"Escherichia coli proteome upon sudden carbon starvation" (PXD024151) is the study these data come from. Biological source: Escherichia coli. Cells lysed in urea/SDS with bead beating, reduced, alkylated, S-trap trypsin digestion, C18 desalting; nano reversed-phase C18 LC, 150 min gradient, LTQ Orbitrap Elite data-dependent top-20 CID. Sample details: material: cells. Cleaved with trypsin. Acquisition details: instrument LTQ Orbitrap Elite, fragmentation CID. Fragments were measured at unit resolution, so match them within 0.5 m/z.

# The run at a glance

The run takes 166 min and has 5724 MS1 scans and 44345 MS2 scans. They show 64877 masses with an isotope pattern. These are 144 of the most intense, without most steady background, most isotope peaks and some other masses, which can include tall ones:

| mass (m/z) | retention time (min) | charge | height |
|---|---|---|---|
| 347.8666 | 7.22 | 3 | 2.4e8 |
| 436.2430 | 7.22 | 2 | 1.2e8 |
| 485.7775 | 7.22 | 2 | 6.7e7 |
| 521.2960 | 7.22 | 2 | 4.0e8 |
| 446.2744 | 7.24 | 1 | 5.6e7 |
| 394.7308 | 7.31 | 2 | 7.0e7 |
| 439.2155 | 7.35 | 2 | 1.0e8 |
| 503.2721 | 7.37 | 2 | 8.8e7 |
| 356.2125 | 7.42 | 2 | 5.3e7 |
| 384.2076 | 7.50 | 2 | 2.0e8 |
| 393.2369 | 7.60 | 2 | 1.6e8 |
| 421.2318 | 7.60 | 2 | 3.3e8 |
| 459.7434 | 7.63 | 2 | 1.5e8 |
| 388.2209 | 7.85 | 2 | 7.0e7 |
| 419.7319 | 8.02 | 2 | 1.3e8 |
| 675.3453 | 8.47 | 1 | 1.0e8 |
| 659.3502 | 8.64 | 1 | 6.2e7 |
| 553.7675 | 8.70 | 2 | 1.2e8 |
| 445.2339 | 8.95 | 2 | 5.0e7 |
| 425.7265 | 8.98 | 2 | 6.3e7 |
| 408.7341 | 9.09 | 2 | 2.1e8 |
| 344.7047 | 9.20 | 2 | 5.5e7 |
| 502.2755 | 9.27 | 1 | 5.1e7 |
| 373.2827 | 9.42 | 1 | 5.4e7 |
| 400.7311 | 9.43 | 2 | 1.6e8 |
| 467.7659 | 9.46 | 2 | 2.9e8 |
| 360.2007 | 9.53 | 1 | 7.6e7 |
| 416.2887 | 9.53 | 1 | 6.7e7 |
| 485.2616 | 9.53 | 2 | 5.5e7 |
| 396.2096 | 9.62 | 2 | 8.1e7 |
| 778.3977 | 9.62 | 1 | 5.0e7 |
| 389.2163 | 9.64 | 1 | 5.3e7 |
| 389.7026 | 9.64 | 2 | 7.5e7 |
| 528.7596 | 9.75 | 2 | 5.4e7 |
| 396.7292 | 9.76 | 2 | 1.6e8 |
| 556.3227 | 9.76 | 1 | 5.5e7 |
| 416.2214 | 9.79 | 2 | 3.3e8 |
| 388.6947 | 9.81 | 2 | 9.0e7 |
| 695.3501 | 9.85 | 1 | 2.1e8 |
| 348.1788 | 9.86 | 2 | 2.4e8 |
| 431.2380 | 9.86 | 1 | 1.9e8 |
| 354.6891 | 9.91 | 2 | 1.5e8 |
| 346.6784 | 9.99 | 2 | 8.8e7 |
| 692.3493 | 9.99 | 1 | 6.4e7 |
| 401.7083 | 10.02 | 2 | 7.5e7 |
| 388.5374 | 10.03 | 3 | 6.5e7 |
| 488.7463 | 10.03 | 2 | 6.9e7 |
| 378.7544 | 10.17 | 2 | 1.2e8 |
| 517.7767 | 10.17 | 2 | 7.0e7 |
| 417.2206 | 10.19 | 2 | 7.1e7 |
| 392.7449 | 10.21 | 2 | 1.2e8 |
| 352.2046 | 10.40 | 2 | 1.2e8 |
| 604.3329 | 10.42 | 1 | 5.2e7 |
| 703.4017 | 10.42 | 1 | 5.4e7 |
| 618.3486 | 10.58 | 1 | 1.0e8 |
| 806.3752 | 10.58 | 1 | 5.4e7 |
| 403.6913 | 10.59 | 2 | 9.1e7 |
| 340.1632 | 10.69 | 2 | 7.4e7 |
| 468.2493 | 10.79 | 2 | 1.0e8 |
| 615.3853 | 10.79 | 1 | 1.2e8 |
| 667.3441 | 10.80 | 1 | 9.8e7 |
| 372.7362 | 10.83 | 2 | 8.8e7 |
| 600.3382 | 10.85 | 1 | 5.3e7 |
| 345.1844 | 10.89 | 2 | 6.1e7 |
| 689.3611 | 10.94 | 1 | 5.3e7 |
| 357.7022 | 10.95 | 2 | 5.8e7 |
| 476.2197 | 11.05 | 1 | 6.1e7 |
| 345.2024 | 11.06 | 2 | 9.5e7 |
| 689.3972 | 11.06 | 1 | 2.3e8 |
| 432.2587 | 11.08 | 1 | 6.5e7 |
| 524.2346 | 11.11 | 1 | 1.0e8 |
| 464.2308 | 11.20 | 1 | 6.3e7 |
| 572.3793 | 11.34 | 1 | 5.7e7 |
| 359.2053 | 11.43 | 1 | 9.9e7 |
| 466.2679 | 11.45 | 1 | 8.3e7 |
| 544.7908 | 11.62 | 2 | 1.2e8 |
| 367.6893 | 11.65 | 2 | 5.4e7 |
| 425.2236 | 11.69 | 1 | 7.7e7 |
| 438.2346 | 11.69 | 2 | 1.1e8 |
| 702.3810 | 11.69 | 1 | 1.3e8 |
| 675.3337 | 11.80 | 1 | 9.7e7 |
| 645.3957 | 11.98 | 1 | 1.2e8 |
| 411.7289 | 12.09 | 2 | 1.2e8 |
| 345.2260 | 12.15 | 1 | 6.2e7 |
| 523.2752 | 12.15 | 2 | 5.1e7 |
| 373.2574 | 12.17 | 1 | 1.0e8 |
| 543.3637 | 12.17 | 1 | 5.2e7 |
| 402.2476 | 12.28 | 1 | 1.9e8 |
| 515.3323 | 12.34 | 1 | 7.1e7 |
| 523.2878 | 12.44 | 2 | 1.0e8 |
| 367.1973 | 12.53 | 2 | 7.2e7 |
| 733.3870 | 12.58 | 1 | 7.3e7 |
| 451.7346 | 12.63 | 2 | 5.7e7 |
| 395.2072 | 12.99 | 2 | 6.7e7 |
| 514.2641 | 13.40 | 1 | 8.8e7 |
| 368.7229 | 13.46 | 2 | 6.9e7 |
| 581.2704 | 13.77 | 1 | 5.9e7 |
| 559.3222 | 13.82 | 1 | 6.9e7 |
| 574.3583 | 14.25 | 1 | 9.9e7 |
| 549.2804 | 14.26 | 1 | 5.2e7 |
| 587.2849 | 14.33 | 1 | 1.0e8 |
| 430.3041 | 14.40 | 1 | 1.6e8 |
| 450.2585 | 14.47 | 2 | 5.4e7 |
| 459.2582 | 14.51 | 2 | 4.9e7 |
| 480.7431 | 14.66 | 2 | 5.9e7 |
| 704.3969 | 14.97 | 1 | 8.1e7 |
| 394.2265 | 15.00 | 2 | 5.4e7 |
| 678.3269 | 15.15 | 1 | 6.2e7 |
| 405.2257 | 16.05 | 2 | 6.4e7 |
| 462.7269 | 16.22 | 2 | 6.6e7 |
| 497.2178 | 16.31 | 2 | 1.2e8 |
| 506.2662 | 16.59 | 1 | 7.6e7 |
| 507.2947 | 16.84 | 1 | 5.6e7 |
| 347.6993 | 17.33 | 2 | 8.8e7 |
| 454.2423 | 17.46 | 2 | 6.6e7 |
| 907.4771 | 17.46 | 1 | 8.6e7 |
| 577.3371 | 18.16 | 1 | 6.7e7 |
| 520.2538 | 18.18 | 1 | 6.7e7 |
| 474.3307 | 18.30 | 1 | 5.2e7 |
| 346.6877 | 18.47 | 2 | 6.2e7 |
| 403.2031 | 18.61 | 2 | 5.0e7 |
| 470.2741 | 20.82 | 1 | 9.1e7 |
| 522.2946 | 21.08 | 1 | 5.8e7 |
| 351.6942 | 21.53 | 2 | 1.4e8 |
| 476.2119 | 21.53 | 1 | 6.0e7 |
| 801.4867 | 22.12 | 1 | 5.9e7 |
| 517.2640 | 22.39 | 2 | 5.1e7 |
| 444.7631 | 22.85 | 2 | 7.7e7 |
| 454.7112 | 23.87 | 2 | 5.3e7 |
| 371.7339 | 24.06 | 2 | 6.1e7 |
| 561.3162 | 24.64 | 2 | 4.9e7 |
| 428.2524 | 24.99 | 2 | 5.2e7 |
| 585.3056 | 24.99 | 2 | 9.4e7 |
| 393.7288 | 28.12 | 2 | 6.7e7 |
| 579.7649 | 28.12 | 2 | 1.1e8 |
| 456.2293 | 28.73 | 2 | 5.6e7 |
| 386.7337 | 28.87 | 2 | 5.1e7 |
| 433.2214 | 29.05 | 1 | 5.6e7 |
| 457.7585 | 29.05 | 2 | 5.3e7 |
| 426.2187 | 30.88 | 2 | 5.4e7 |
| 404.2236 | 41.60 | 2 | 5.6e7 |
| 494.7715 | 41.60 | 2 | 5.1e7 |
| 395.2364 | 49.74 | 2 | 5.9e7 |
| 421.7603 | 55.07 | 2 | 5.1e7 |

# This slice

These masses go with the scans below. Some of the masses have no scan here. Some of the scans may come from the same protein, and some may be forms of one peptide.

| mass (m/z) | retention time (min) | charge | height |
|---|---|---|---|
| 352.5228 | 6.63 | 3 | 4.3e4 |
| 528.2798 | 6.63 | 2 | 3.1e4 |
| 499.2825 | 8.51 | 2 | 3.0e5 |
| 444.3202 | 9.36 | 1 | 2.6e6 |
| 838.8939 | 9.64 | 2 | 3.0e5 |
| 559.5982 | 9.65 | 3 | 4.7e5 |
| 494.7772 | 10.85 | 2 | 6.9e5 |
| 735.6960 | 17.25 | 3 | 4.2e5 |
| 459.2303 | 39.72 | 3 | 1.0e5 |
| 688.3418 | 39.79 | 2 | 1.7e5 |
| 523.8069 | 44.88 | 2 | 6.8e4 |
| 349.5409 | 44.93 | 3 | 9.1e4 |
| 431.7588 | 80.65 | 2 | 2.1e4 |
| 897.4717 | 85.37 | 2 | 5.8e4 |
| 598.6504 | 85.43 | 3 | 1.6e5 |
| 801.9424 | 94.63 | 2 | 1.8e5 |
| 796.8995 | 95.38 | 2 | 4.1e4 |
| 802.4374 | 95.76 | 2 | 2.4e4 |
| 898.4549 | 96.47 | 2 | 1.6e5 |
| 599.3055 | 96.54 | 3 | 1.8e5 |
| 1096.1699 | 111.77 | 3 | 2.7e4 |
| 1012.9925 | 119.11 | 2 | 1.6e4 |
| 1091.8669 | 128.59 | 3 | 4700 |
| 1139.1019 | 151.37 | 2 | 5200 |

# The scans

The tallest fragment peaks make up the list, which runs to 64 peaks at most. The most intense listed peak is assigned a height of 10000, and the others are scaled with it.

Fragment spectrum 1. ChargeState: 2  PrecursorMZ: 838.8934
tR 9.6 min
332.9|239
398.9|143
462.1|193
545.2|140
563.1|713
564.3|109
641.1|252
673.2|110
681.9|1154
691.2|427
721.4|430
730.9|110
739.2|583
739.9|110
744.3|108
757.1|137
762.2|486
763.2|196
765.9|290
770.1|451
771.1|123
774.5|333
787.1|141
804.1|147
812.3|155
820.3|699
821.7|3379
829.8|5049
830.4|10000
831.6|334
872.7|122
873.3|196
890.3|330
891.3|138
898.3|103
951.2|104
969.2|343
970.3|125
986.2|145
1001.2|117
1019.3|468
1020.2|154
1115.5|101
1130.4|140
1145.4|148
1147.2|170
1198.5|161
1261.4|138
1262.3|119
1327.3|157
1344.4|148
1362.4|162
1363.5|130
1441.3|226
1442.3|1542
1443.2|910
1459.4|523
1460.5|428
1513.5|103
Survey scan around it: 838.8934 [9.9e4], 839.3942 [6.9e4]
First choice: QADTNQEQAKTEDAK
Est. probability: 0.99
From: Sec-independent protein translocase protein TatA (tatA, P69430)
Assigned peaks: y_3 = 332.9, y_4 = 462.1, y_5 = 563.1, y_6 = 691.2, y_7 = 762.2, y_8 = 890.3, y_9 = 1019.3, y_12++ = 681.9, y_13++ = 739.2, b_7 = 787.1, b_9 = 986.2, b_6-NH3 = 641.1, b_7-NH3 = 770.1, b_9-NH3 = 969.2, b_13-H2O = 1441.3, b_13-NH3 = 1442.3, p-H2O++ = 829.8, y_5 iso1 = 564.3, y_7 iso1 = 763.2, b_7-NH3 iso1 = 771.1, y_8 iso1 = 891.3, b_9-NH3 iso1 = 970.3, y_9 iso1 = 1020.2, b_13-NH3 iso1 = 1443.2

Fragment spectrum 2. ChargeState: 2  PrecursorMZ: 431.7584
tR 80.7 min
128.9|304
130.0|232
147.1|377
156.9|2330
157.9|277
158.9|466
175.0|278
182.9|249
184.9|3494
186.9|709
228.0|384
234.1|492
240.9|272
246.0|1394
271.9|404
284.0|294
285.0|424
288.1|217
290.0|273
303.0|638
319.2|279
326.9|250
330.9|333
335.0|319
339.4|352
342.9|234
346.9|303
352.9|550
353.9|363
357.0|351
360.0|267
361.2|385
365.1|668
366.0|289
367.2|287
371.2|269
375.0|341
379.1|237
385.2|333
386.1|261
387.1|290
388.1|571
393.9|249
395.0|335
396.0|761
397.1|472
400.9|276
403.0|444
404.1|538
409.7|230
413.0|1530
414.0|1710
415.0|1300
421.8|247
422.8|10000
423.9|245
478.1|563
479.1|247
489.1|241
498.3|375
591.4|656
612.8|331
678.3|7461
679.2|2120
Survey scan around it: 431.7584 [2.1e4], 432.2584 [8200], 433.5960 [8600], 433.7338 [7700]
First choice: ALSILMSK
Est. probability: 0.99
From: Lipopolysaccharide 1,2-glucosyltransferase (waaJ, P27129)
Assigned peaks: y_1 = 147.1, y_2 = 234.1, y_3 = 365.1, y_4 = 478.1, y_6 = 678.3, b_2 = 184.9, b_4 = 385.2, b_5 = 498.3, a_2 = 156.9, p-H2O++ = 422.8, y_4 iso1 = 479.1, y_6 iso1 = 679.2

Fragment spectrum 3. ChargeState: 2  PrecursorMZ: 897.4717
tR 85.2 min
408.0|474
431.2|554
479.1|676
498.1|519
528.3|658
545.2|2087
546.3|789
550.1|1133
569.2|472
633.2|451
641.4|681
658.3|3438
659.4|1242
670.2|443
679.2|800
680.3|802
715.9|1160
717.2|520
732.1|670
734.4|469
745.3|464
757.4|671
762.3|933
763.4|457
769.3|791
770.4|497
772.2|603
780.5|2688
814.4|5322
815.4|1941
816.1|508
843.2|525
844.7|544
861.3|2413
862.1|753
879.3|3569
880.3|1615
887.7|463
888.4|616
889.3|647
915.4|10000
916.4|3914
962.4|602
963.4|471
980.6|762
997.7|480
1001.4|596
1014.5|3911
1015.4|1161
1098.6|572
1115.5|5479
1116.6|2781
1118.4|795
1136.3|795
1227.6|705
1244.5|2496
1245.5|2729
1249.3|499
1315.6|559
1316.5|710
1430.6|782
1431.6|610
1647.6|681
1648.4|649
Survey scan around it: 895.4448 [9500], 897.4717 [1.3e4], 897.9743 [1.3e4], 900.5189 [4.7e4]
First choice: AYEDAETVTGVINGKVK
Est. probability: 0.99
From: Small ribosomal subunit protein bS1 (rpsA, P0AG69)
Assigned peaks: y_4 = 431.2, y_5 = 545.2, y_6 = 658.3, y_7 = 757.4, y_8 = 814.4, y_9 = 915.4, y_10 = 1014.5, y_11 = 1115.5, y_12 = 1244.5, y_13 = 1315.6, y_14 = 1430.6, y_14++ = 715.9, y_15++ = 780.5, b_4 = 479.1, b_5 = 550.1, b_6 = 679.2, b_8 = 879.3, b_11 = 1136.3, b_12 = 1249.3, b_16 = 1647.6, y_5-NH3 = 528.3, y_12-NH3 = 1227.6, b_7-H2O = 762.3, b_8-H2O = 861.3, b_11-H2O = 1118.4, p-H2O++ = 888.4, y_5 iso1 = 546.3, y_6 iso1 = 659.4, b_7-H2O iso1 = 763.4, y_8 iso1 = 815.4, b_8-H2O iso1 = 862.1, b_8 iso1 = 880.3, y_9 iso1 = 916.4, y_10 iso1 = 1015.4, y_11 iso1 = 1116.6, y_14 iso1 = 1431.6, b_16 iso1 = 1648.4

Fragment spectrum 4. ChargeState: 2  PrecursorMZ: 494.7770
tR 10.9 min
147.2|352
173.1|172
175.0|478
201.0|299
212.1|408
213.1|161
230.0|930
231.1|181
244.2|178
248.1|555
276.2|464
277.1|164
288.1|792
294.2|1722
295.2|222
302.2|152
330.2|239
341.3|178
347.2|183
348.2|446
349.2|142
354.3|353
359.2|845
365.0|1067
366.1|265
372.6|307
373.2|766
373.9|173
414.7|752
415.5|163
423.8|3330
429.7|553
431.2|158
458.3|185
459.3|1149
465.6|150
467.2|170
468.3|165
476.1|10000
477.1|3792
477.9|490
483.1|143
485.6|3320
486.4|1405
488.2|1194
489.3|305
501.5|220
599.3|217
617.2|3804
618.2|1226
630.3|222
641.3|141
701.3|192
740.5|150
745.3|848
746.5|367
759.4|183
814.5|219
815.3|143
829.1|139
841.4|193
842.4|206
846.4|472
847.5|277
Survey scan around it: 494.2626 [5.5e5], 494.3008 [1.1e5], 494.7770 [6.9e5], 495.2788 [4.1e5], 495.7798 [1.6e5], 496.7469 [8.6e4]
First choice: AATKEEAIR
Est. probability: 0.99
From: PTS system mannitol-specific EIICBA component (mtlA, P00550)
Assigned peaks: y_1 = 175.0, y_2 = 288.1, y_3 = 359.2, y_4 = 488.2, y_5 = 617.2, y_6 = 745.3, y_6++ = 373.2, y_7 = 846.4, y_7++ = 423.8, y_8++ = 459.3, b_6 = 630.3, y_5-H2O = 599.3, b_4-H2O = 354.3, p-H2O++ = 485.6, y_4 iso1 = 489.3, y_5 iso1 = 618.2, y_6 iso1 = 746.5, y_7 iso1 = 847.5

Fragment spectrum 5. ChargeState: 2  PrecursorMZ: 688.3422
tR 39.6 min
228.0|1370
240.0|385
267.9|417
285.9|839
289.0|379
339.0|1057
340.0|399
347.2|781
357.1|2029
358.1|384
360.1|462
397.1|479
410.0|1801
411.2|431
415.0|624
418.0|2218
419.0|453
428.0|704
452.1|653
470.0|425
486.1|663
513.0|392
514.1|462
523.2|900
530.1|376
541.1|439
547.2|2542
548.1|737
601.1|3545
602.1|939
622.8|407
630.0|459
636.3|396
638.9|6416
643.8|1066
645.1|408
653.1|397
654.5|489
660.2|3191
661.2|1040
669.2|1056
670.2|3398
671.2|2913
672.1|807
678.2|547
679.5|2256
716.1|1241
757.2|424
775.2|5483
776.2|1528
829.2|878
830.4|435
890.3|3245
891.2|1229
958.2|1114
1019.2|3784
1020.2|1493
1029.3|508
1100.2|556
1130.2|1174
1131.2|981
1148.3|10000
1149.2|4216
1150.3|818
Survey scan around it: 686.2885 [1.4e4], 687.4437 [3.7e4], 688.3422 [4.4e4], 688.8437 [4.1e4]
First choice: VKEEDDIEAATR
Est. probability: 0.99
From: PTS system mannitol-specific EIICBA component (mtlA, P00550)
Assigned peaks: y_4 = 418.0, y_5 = 547.2, y_6 = 660.2, y_7 = 775.2, y_8 = 890.3, y_9 = 1019.2, y_10 = 1148.3, y_11++ = 638.9, b_2 = 228.0, b_3 = 357.1, b_4 = 486.1, b_5 = 601.1, b_6 = 716.1, b_7 = 829.2, b_8 = 958.2, b_9 = 1029.3, b_10 = 1100.2, y_5-NH3 = 530.1, y_7-H2O = 757.2, b_3-H2O = 339.0, b_3 iso1 = 358.1, y_4 iso1 = 419.0, y_5 iso1 = 548.1, b_5 iso1 = 602.1, y_6 iso1 = 661.2, y_7 iso1 = 776.2, y_8 iso1 = 891.2, y_9 iso1 = 1020.2, y_10 iso1 = 1149.2

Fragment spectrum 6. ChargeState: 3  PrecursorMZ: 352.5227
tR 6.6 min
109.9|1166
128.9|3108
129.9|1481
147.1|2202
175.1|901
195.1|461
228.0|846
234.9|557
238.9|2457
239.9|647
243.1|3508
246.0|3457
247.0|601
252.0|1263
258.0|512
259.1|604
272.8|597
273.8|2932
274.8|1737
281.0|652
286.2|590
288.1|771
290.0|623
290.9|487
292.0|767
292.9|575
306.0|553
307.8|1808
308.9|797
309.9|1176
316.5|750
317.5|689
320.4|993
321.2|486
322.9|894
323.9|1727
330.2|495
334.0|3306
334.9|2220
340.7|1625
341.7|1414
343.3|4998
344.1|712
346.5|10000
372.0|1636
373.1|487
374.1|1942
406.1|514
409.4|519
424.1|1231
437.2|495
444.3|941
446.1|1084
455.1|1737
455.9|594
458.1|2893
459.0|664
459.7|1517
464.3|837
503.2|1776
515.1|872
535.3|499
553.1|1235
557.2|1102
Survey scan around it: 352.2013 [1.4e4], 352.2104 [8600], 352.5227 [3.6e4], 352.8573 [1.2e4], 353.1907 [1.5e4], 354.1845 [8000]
First choice: HTANEEKVK
Est. probability: 0.99
From: PTS system mannitol-specific EIICBA component (mtlA, P00550)
Assigned peaks: y_2 = 246.0, y_3 = 374.1, y_4 = 503.2, y_4++ = 252.0, y_5++ = 316.5, y_8++ = 459.7, b_2 = 238.9, b_4 = 424.1, b_5 = 553.1, b_8++ = 455.1, y_1-H2O = 128.9, y_2-H2O = 228.0, b_3-H2O = 292.0, p-H2O+++ = 346.5, Imm-H = 109.9

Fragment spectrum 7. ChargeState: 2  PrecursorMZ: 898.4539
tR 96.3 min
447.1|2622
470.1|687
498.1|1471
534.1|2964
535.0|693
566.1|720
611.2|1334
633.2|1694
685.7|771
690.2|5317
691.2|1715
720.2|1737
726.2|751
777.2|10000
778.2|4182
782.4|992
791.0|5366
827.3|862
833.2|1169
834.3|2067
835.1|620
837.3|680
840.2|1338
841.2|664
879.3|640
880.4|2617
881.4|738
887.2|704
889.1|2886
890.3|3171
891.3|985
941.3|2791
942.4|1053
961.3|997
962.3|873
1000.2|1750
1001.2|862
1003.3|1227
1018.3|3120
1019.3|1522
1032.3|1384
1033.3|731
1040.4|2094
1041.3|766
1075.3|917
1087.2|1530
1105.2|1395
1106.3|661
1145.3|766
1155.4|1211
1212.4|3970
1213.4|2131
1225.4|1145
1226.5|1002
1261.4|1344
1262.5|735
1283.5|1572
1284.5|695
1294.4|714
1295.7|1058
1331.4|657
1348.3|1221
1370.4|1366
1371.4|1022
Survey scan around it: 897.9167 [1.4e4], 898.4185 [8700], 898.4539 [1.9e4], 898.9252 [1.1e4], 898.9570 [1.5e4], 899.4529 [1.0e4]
First choice: GASPLSAGDVTNDLSHVR
Est. probability: 0.99
From: PTS system mannitol-specific EIICBA component (mtlA, P00550)
Assigned peaks: y_4 = 498.1, y_5 = 611.2, y_6 = 726.2, y_7 = 840.2, y_8 = 941.3, y_9 = 1040.4, y_10 = 1155.4, y_11 = 1212.4, y_12 = 1283.5, y_13 = 1370.4, y_13++ = 685.7, y_15++ = 791.0, y_16++ = 834.3, b_7-H2O = 566.1, b_10-H2O = 837.3, a_10 = 827.3, p-NH3++ = 890.3, y_7 iso1 = 841.2, y_8 iso1 = 942.4, y_9 iso1 = 1041.3, y_11 iso1 = 1213.4, y_12 iso1 = 1284.5, y_13 iso1 = 1371.4

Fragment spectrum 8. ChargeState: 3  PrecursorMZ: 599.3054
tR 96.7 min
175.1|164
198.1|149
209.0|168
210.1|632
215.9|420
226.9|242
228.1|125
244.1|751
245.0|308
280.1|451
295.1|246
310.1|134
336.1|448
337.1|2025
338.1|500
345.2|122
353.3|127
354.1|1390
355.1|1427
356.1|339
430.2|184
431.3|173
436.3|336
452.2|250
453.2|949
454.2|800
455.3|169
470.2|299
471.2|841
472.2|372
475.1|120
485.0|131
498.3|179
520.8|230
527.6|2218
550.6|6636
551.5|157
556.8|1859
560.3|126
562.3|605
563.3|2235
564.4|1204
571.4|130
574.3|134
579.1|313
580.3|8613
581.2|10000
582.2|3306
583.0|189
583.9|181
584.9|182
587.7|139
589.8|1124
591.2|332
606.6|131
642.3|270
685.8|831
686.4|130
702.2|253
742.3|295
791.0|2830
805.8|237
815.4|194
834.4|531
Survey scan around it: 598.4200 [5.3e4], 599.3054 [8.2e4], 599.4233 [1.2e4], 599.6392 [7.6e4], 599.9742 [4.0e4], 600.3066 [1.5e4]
The same neutral mass as scan 7, at another charge and at about the same time. The peaks in common include that scan's y_13++, y_15++ and y_16++.
First choice: GASPLSAGDVTNDLSHVR
Est. probability: 0.90
From: PTS system mannitol-specific EIICBA component (mtlA, P00550)
Assigned peaks: y_8++ = 471.2, y_9++ = 520.8, y_12++ = 642.3, y_13++ = 685.8, y_14++ = 742.3, y_15++ = 791.0, y_16++ = 834.4, y_16+++ = 556.8, y_17+++ = 580.3, b_4-H2O = 295.1, y_15+++ or b_12-NH3++ = 527.6

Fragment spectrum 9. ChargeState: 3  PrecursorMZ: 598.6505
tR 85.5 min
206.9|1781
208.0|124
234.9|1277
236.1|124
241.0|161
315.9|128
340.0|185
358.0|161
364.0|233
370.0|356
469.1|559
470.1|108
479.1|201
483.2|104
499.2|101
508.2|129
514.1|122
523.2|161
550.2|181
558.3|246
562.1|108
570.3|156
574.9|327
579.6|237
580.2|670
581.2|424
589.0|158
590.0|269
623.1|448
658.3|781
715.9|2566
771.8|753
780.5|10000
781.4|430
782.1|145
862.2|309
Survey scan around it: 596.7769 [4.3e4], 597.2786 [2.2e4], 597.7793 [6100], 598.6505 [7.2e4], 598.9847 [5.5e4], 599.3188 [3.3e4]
Same neutral mass as scan 3, at another charge and at about the same time. Recurring here: scan 3's b_4, y_14++ and y_15++.
First choice: AYEDAETVTGVINGKVK
Est. probability: 0.99
From: Small ribosomal subunit protein bS1 (rpsA, P0AG69)
Assigned peaks: y_11++ = 558.3, y_12++ = 623.1, y_14++ = 715.9, y_15++ = 780.5, b_2 = 234.9, b_3 = 364.0, b_4 = 479.1, a_2 = 206.9

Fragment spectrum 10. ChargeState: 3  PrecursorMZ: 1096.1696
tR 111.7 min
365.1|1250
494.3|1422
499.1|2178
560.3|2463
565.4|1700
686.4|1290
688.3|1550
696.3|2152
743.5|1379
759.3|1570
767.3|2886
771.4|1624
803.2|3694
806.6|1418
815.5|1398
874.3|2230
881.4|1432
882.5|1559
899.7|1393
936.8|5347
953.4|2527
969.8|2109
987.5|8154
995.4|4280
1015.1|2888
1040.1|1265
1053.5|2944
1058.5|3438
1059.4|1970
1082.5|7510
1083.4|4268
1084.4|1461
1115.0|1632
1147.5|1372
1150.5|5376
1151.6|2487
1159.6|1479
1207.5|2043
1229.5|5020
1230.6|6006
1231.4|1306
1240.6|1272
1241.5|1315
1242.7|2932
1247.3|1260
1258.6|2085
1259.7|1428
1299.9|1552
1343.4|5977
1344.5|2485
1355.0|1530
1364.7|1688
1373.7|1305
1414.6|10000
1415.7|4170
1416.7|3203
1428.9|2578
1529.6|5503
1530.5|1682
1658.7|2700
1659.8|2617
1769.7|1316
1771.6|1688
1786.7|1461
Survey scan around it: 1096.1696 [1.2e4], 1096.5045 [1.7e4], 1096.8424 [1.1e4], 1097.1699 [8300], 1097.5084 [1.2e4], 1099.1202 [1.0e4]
First choice: DEADEKDAIATVNKQEDANFSNNAMAEAFK
Est. probability: 0.99
From: Small ribosomal subunit protein bS1 (rpsA, P0AG69)
Assigned peaks: y_3 = 365.1, y_5 = 565.4, y_6 = 696.3, y_7 = 767.3, y_8 = 881.4, y_9 = 995.4, y_10 = 1082.5, y_11 = 1229.5, y_13 = 1414.6, y_14 = 1529.6, y_15 = 1658.7, y_16 = 1786.7, y_20++ = 1115.0, y_21++ = 1150.5, y_22++ = 1207.5, y_23++ = 1242.7, y_24++ = 1299.9, y_26++ = 1428.9, b_5 = 560.3, b_6 = 688.3, b_7 = 803.2, b_8 = 874.3, b_9 = 987.5, b_10 = 1058.5, b_11 = 1159.6, b_12 = 1258.6, b_17++ = 936.8, y_16-NH3 = 1769.7, b_12-H2O = 1240.6, b_12-NH3 = 1241.5, y_4 or b_9++ = 494.3, y_18++ or y_28+++ = 1015.1, b_10 iso1 = 1059.4, y_10 iso1 = 1083.4, b_12 iso1 = 1259.7, y_13 iso1 = 1415.7, y_14 iso1 = 1530.5, y_15 iso1 = 1659.8

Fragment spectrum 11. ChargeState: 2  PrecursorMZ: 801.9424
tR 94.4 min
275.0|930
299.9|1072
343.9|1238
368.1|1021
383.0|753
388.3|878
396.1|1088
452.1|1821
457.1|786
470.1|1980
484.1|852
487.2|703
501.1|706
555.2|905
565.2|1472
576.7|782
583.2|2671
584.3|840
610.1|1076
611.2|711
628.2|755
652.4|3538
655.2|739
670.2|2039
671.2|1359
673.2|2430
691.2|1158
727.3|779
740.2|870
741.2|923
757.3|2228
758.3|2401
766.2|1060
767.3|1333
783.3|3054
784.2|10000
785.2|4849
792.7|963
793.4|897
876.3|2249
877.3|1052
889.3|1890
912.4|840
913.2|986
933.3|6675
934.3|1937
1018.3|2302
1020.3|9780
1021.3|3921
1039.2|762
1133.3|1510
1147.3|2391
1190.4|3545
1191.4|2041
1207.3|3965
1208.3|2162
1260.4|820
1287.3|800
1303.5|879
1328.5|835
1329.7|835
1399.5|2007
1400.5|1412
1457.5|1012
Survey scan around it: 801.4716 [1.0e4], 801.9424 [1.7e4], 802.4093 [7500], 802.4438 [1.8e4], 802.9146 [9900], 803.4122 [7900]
First choice: SLVLGISGGQDSTLAGK
Est. probability: 0.99
From: NH(3)-dependent NAD(+) synthetase (nadE, P18843)
Assigned peaks: y_3 = 275.0, y_7 = 691.2, y_9 = 876.3, y_10 = 933.3, y_11 = 1020.3, y_12 = 1133.3, y_13 = 1190.4, y_14 = 1303.5, y_14++ = 652.4, y_16++ = 758.3, b_3 = 299.9, b_5 = 470.1, b_6 = 583.2, b_7 = 670.2, b_8 = 727.3, b_9 = 784.2, b_10 = 912.4, b_14 = 1328.5, b_15 = 1399.5, y_7-H2O = 673.2, b_4-NH3 = 396.1, b_5-H2O = 452.1, b_6-H2O = 565.2, b_9-H2O = 766.2, a_6 = 555.2, p-H2O++ = 792.7, b_6 iso1 = 584.3, b_9 iso1 = 785.2, y_9 iso1 = 877.3, y_10 iso1 = 934.3, y_11 iso1 = 1021.3, y_13 iso1 = 1191.4, b_15 iso1 = 1400.5

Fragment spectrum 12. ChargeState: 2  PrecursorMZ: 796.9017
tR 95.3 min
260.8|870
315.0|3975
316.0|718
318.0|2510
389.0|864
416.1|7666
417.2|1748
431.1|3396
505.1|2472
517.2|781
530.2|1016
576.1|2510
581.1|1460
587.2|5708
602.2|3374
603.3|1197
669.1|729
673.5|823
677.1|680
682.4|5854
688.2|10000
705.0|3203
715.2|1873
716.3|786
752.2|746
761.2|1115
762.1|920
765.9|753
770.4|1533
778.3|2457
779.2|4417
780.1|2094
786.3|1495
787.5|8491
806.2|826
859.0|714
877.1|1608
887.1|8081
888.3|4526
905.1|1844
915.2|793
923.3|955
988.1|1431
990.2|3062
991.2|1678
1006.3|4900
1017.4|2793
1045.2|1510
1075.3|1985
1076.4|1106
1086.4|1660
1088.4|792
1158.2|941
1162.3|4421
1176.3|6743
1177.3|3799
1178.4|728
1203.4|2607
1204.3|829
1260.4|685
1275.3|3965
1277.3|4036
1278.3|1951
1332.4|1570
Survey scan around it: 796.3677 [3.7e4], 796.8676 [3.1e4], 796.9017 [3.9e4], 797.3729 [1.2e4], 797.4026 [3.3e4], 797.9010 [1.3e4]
First choice: [+26.0157]-AYEDAETVTGVINGK
Est. probability: 0.85
From: Small ribosomal subunit protein bS1 (rpsA, P0AG69)
Assigned peaks: y_3 = 318.0, y_4 = 431.1, y_5 = 530.2, y_6 = 587.2, y_7 = 688.2, y_9 = 888.3, y_10 = 1017.4, y_11 = 1088.4, y_12 = 1203.4, y_12++ = 602.2, y_13 = 1332.4, b_2 = 260.8, b_4 = 505.1, b_5 = 576.1, b_6 = 705.0, b_7 = 806.2, b_8 = 905.1, b_9 = 1006.3, b_11 = 1162.3, b_12 = 1275.3, b_10-H2O = 1045.2, a_6 = 677.1, p-H2O++ = 787.5, y_12 iso1 = 1204.3

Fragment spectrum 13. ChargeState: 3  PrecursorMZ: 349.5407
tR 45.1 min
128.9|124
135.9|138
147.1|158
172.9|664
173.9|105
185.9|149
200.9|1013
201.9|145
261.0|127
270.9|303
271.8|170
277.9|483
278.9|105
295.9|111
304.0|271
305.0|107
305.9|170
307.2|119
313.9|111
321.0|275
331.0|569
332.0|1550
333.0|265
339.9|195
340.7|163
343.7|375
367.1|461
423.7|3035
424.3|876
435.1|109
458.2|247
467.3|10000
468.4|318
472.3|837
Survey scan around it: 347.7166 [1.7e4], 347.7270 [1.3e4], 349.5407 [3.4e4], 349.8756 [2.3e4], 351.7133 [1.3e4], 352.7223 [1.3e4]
First choice: ISLGLKQC[+57.0215]K
Est. probability: 0.99
From: Small ribosomal subunit protein bS1 (rpsA, P0AG69)
Assigned peaks: y_6++ = 367.1, y_7++ = 423.7, y_8++ = 467.3, b_2 = 200.9, p-H2O+++ = 343.7

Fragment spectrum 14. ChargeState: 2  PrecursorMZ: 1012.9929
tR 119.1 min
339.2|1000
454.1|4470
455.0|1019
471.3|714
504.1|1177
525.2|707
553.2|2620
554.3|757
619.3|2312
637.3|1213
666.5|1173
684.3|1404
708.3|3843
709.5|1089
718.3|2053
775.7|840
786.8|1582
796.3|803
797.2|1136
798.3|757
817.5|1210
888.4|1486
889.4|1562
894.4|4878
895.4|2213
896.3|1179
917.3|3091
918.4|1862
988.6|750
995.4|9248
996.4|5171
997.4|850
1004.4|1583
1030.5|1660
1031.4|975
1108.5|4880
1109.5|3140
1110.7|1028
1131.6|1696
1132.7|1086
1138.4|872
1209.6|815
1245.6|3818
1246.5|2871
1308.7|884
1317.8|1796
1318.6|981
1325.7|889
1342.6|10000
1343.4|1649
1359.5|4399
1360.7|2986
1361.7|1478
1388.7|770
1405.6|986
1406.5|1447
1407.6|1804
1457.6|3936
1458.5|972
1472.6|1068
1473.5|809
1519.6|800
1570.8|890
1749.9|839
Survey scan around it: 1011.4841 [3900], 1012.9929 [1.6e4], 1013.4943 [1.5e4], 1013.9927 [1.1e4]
First choice: [-17.0265]-QQVDVINHLTGEAMTETR
Est. probability: 0.99
From: Glyoxalase ElbB (elbB, P0ABU5)
Assigned peaks: y_5 = 637.3, y_6 = 708.3, y_8 = 894.4, y_9 = 995.4, y_10 = 1108.5, y_11 = 1245.6, y_12 = 1359.5, y_13 = 1472.6, y_14++ = 786.8, b_3 = 339.2, b_4 = 454.1, b_5 = 553.2, b_8 = 917.3, b_9 = 1030.5, b_10 = 1131.6, b_13 = 1388.7, b_14 = 1519.6, b_16 = 1749.9, y_5-H2O = 619.3, y_12-NH3 = 1342.6, a_5 = 525.2, a_8 = 889.4, b_4 iso1 = 455.0, b_5 iso1 = 554.3, y_8 iso1 = 895.4, b_8 iso1 = 918.4, y_9 iso1 = 996.4, b_9 iso1 = 1031.4, y_10 iso1 = 1109.5, b_10 iso1 = 1132.7, y_11 iso1 = 1246.5, y_12-NH3 iso1 = 1343.4, y_12 iso1 = 1360.7, y_13 iso1 = 1473.5

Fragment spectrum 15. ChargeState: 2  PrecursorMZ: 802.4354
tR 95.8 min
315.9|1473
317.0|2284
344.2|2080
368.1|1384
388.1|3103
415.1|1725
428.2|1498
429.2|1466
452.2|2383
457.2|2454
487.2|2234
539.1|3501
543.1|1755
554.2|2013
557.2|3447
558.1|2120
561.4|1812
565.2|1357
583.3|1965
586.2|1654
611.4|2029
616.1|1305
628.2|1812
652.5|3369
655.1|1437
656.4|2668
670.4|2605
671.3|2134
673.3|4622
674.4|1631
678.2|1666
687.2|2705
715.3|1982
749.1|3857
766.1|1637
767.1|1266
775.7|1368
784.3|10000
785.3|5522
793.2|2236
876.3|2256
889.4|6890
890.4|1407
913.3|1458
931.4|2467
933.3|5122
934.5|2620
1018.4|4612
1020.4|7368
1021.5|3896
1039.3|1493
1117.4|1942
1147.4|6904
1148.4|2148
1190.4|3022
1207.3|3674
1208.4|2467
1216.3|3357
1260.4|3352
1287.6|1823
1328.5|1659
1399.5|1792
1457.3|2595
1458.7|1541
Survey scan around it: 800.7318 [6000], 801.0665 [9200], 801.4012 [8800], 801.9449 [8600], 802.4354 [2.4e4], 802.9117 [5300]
First choice: SLVLGISGGQDSTLAGK picked at isotope +1
Est. probability: 0.45
From: NH(3)-dependent NAD(+) synthetase (nadE, P18843), if the peptide is right
Assigned peaks: y_4 = 388.1, y_9 = 876.3, y_10 = 933.3, y_11 = 1020.4, y_13 = 1190.4, y_14++ = 652.5, b_6 = 583.3, b_7 = 670.4, b_9 = 784.3, b_14 = 1328.5, b_15 = 1399.5, b_5-H2O = 452.2, b_6-H2O = 565.2, b_9 iso1 = 785.3, y_10 iso1 = 934.5, y_11 iso1 = 1021.5

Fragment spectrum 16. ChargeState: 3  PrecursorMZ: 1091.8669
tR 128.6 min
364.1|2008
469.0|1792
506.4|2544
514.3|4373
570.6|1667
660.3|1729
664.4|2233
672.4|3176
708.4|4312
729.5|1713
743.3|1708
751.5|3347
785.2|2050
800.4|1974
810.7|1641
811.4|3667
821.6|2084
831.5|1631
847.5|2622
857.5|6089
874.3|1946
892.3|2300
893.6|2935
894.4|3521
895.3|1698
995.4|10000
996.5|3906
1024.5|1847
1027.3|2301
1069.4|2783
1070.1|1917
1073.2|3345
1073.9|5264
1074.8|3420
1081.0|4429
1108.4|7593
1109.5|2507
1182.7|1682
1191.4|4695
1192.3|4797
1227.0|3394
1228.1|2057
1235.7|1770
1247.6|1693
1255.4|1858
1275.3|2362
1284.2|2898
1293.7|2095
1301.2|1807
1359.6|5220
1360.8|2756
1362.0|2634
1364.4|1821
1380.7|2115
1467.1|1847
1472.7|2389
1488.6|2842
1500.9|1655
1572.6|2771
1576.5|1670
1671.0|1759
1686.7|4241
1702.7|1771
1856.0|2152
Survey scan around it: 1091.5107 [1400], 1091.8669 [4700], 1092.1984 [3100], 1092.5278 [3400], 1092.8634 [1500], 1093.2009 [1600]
Compared with scan 14, the neutral mass is about 1248.61 Da heavier. Shared peaks include scan 14's y_6, y_8, y_9, y_10, y_12 and y_13. Shifted by that mass: scan 14's b_4 to 1702.7 (b_16 here).
First choice: SGAQAVC[+57.0215]FAPDKQQVDVINHLTGEAMTETR
Est. probability: 0.90
From: Glyoxalase ElbB (elbB, P0ABU5)
Assigned peaks: y_4 = 506.4, y_6 = 708.4, y_8 = 894.4, y_9 = 995.4, y_10 = 1108.4, y_12 = 1359.6, y_13 = 1472.7, y_15 = 1686.7, y_16++ = 893.6, y_21++ = 1191.4, y_22++ = 1227.0, y_24++ = 1380.7, b_6 = 514.3, b_8 = 821.6, b_9 = 892.3, b_14 = 1488.6, b_16 = 1702.7, b_9-H2O = 874.3, b_15-H2O++ = 785.2, y_8 iso1 = 895.3, y_9 iso1 = 996.5, y_10 iso1 = 1109.5

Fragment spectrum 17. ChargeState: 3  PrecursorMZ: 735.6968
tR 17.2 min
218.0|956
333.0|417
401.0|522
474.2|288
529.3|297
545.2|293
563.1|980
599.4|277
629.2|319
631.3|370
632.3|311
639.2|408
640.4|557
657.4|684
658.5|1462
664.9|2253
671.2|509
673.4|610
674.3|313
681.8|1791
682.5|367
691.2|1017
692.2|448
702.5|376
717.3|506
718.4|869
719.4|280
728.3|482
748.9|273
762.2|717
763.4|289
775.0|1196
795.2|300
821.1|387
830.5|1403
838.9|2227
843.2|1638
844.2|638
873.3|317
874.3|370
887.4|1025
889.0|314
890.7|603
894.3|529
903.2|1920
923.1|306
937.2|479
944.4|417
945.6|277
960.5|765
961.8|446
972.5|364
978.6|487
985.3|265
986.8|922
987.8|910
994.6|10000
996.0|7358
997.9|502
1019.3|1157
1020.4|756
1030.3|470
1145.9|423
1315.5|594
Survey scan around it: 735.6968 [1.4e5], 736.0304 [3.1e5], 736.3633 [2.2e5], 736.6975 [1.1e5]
Compared with scan 1, this peptide measures about 528.30 Da heavier. Shared peaks include that scan's y_3, y_5, y_6, y_7, y_9 and y_12++. Moved by the same mass: scan 1's b_7 to 1315.5 (b_12 here).
First choice: TIADKQADTNQEQAKTEDAK
Est. probability: 0.99
From: Sec-independent protein translocase protein TatA (tatA, P69430)
Assigned peaks: y_2 = 218.0, y_3 = 333.0, y_5 = 563.1, y_6 = 691.2, y_7 = 762.2, y_9 = 1019.3, y_11++ = 631.3, y_12++ = 681.8, y_14++ = 775.0, y_15++ = 838.9, y_16++ = 903.2, y_17++ = 960.5, y_18++ = 996.0, b_4 = 401.0, b_5 = 529.3, b_7 = 728.3, b_8 = 843.2, b_9 = 944.4, b_12 = 1315.5, b_18++ = 994.6, y_5-H2O = 545.2, y_8-NH3 = 873.3, y_18-H2O++ = 986.8, b_6-H2O = 639.2, b_18-H2O++ = 985.3, a_6 = 629.2, y_6 iso1 = 692.2, b_8 iso1 = 844.2, b_9 iso1 = 945.6, y_9 iso1 = 1020.4

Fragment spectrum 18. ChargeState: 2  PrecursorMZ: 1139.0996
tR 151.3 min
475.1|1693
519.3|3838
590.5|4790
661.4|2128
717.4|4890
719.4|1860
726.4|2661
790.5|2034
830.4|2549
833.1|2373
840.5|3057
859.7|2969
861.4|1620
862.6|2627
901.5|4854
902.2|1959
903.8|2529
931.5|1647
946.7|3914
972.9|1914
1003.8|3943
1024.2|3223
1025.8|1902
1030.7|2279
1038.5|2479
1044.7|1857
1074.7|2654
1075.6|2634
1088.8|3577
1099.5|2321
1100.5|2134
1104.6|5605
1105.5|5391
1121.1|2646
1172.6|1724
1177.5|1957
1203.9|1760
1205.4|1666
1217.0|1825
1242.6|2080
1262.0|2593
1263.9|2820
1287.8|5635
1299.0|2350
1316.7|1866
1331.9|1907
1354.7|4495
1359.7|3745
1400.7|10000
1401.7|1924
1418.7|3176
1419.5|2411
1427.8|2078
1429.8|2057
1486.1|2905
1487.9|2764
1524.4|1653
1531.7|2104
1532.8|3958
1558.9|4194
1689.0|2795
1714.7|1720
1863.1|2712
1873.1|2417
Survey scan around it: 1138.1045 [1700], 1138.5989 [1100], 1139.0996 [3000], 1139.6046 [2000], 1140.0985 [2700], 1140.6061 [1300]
First choice: IVTTPAYMLAQNIAEAASGIDK
Est. probability: 0.99
From: Glyoxalase ElbB (elbB, P0ABU5)
Assigned peaks: y_5 = 519.3, y_6 = 590.5, y_7 = 661.4, y_8 = 790.5, y_9 = 861.4, y_11 = 1088.8, y_12 = 1217.0, y_13 = 1287.8, y_14 = 1400.7, y_15 = 1531.7, y_18 = 1863.1, b_14 = 1487.9, b_8-H2O = 859.7, y_14 iso1 = 1401.7

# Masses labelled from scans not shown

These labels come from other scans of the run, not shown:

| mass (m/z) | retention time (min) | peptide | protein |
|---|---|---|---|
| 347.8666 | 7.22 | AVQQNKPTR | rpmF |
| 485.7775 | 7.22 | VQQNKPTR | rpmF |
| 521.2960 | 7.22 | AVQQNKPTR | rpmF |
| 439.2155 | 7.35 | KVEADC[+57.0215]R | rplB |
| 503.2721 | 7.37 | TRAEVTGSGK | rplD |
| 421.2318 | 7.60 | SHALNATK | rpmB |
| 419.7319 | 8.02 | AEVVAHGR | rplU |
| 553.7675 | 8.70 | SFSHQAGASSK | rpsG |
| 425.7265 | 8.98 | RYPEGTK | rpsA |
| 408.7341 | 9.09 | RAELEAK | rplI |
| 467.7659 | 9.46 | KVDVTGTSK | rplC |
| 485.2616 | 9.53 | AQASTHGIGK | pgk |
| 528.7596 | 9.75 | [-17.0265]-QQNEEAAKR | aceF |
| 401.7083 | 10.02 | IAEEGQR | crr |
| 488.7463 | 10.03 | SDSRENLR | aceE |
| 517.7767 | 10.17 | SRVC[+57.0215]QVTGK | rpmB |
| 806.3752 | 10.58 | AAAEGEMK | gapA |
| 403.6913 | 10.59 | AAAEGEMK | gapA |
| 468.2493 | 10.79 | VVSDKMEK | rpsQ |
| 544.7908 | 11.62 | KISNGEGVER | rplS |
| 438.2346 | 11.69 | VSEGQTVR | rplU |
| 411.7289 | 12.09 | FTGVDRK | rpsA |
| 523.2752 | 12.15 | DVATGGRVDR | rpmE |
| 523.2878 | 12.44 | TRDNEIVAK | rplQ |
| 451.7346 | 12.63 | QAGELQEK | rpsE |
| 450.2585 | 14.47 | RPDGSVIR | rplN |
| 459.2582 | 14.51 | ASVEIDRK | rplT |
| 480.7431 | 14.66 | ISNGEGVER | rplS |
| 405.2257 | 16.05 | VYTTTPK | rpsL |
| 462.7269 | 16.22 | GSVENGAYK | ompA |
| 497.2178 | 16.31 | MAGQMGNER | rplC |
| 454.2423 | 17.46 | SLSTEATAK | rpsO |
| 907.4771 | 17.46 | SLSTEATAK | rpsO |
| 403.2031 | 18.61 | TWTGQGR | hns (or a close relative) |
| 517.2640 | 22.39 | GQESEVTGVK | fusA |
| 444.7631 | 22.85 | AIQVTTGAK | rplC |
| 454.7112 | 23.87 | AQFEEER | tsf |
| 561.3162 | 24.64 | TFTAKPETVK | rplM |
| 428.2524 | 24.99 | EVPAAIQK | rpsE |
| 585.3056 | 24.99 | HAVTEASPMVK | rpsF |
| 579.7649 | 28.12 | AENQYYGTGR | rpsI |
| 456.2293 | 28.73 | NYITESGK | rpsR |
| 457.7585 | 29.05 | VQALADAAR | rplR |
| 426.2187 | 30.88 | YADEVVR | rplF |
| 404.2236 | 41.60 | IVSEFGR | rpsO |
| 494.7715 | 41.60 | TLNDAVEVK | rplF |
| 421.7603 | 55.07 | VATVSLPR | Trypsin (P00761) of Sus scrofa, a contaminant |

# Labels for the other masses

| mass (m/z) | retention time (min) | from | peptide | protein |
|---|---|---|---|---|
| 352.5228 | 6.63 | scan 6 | HTANEEKVK | mtlA |
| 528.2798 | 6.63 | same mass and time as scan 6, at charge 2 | HTANEEKVK | mtlA |
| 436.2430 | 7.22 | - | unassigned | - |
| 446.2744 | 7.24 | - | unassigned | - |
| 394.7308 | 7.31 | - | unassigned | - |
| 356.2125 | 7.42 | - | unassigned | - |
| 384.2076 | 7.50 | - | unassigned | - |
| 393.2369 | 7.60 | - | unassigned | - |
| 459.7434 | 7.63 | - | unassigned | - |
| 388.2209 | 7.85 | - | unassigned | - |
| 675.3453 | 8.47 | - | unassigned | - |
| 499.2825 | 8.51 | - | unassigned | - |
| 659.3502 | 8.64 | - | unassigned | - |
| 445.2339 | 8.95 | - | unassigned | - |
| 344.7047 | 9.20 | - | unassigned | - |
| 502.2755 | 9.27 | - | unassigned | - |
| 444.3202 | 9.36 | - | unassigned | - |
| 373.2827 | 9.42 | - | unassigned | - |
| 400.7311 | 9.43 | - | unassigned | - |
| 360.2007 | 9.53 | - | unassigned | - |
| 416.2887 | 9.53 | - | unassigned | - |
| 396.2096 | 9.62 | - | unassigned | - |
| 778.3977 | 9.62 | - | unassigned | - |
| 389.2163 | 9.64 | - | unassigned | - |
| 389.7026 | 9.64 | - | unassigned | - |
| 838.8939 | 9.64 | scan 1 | QADTNQEQAKTEDAK | tatA |
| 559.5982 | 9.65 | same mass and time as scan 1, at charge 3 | QADTNQEQAKTEDAK | tatA |
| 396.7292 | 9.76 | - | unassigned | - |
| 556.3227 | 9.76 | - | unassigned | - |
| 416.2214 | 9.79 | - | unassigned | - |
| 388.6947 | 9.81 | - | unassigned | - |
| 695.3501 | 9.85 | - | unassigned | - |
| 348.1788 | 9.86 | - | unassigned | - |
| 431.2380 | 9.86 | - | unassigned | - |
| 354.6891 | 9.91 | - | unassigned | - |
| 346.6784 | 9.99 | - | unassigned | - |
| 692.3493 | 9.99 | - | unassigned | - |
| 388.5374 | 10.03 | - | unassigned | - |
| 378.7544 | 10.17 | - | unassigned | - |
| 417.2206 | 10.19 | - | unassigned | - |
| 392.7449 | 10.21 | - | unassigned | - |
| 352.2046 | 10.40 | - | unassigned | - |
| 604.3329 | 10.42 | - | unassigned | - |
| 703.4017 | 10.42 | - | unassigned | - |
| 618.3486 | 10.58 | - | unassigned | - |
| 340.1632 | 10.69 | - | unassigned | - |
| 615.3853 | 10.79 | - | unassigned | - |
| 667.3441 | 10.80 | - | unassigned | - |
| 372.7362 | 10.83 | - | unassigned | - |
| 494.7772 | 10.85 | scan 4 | AATKEEAIR | mtlA |
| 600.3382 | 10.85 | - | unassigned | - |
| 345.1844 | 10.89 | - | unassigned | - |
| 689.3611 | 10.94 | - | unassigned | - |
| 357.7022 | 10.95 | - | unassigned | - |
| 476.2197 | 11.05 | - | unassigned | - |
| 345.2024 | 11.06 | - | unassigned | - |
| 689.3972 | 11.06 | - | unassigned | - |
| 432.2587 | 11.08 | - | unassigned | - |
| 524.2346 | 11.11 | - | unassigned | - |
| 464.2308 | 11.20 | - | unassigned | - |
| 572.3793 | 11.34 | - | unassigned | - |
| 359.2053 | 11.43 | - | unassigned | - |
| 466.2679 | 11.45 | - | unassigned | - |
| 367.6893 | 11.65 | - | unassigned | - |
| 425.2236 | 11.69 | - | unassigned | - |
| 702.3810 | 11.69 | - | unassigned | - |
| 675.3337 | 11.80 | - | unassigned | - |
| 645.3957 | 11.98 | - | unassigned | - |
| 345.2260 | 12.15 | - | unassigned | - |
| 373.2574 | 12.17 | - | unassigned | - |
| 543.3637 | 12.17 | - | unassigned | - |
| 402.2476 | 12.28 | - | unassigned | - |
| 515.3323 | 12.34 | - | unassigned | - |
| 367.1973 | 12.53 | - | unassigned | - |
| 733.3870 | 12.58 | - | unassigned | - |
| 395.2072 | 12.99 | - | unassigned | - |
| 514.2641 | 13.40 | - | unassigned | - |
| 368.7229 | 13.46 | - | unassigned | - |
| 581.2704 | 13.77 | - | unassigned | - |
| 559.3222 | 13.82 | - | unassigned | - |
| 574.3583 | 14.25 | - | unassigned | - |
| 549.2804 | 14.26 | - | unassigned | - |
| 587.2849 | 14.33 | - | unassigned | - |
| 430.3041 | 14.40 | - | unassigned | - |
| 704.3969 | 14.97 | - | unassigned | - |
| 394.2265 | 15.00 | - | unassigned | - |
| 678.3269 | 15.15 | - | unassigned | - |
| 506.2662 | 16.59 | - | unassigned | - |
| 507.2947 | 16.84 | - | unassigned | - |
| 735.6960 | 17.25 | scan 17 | TIADKQADTNQEQAKTEDAK | tatA |
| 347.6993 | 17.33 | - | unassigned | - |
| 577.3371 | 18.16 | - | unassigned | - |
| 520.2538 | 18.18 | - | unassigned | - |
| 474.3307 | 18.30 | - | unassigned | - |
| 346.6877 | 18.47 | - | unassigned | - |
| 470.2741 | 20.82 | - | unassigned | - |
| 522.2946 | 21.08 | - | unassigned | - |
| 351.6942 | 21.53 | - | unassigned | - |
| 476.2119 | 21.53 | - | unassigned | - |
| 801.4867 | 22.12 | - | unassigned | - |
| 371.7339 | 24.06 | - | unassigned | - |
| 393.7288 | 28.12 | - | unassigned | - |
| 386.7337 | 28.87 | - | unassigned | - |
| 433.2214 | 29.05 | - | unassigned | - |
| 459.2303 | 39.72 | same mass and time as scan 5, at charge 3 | VKEEDDIEAATR | mtlA |
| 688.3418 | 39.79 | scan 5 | VKEEDDIEAATR | mtlA |
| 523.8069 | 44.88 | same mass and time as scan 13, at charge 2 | ISLGLKQC[+57.0215]K | rpsA |
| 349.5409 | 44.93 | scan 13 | ISLGLKQC[+57.0215]K | rpsA |
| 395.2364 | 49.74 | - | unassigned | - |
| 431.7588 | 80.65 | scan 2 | ALSILMSK | waaJ |
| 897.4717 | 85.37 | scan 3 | AYEDAETVTGVINGKVK | rpsA |
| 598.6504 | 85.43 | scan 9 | AYEDAETVTGVINGKVK | rpsA |
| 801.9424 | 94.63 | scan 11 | SLVLGISGGQDSTLAGK | nadE |
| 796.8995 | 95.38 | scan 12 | [+26.0157]-AYEDAETVTGVINGK | rpsA |
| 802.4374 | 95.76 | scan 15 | SLVLGISGGQDSTLAGK picked at isotope +1 (only a guess) | nadE, if the peptide is right |
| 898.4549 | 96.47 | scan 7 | GASPLSAGDVTNDLSHVR | mtlA |
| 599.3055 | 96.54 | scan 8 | GASPLSAGDVTNDLSHVR | mtlA |
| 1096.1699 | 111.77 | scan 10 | DEADEKDAIATVNKQEDANFSNNAMAEAFK | rpsA |
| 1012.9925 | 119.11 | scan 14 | [-17.0265]-QQVDVINHLTGEAMTETR | elbB |
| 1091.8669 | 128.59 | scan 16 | SGAQAVC[+57.0215]FAPDKQQVDVINHLTGEAMTETR | elbB |
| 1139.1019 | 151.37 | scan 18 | IVTTPAYMLAQNIAEAASGIDK | elbB |

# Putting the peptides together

- Scans 1 and 17: 2 peptides of Sec-independent protein translocase protein TatA (tatA, P69430). These scans cover residues 63-82 of its 89 residues.
- Scans 3, 9, 10, 12 and 13: 4 peptides of Small ribosomal subunit protein bS1 (rpsA, P0AG69). These scans cover residues 101-117, 342-350 and 523-552 of its 557 residues.
- Scans 4, 5, 6, 7 and 8: 4 peptides of PTS system mannitol-specific EIICBA component (mtlA, P00550). These scans cover residues 339-350, 361-378, 471-479 and 507-515 of its 637 residues.
- Scans 14, 16 and 18: 3 peptides of Glyoxalase ElbB (elbB, P0ABU5). These scans cover residues 32-61 and 186-207 of its 217 residues.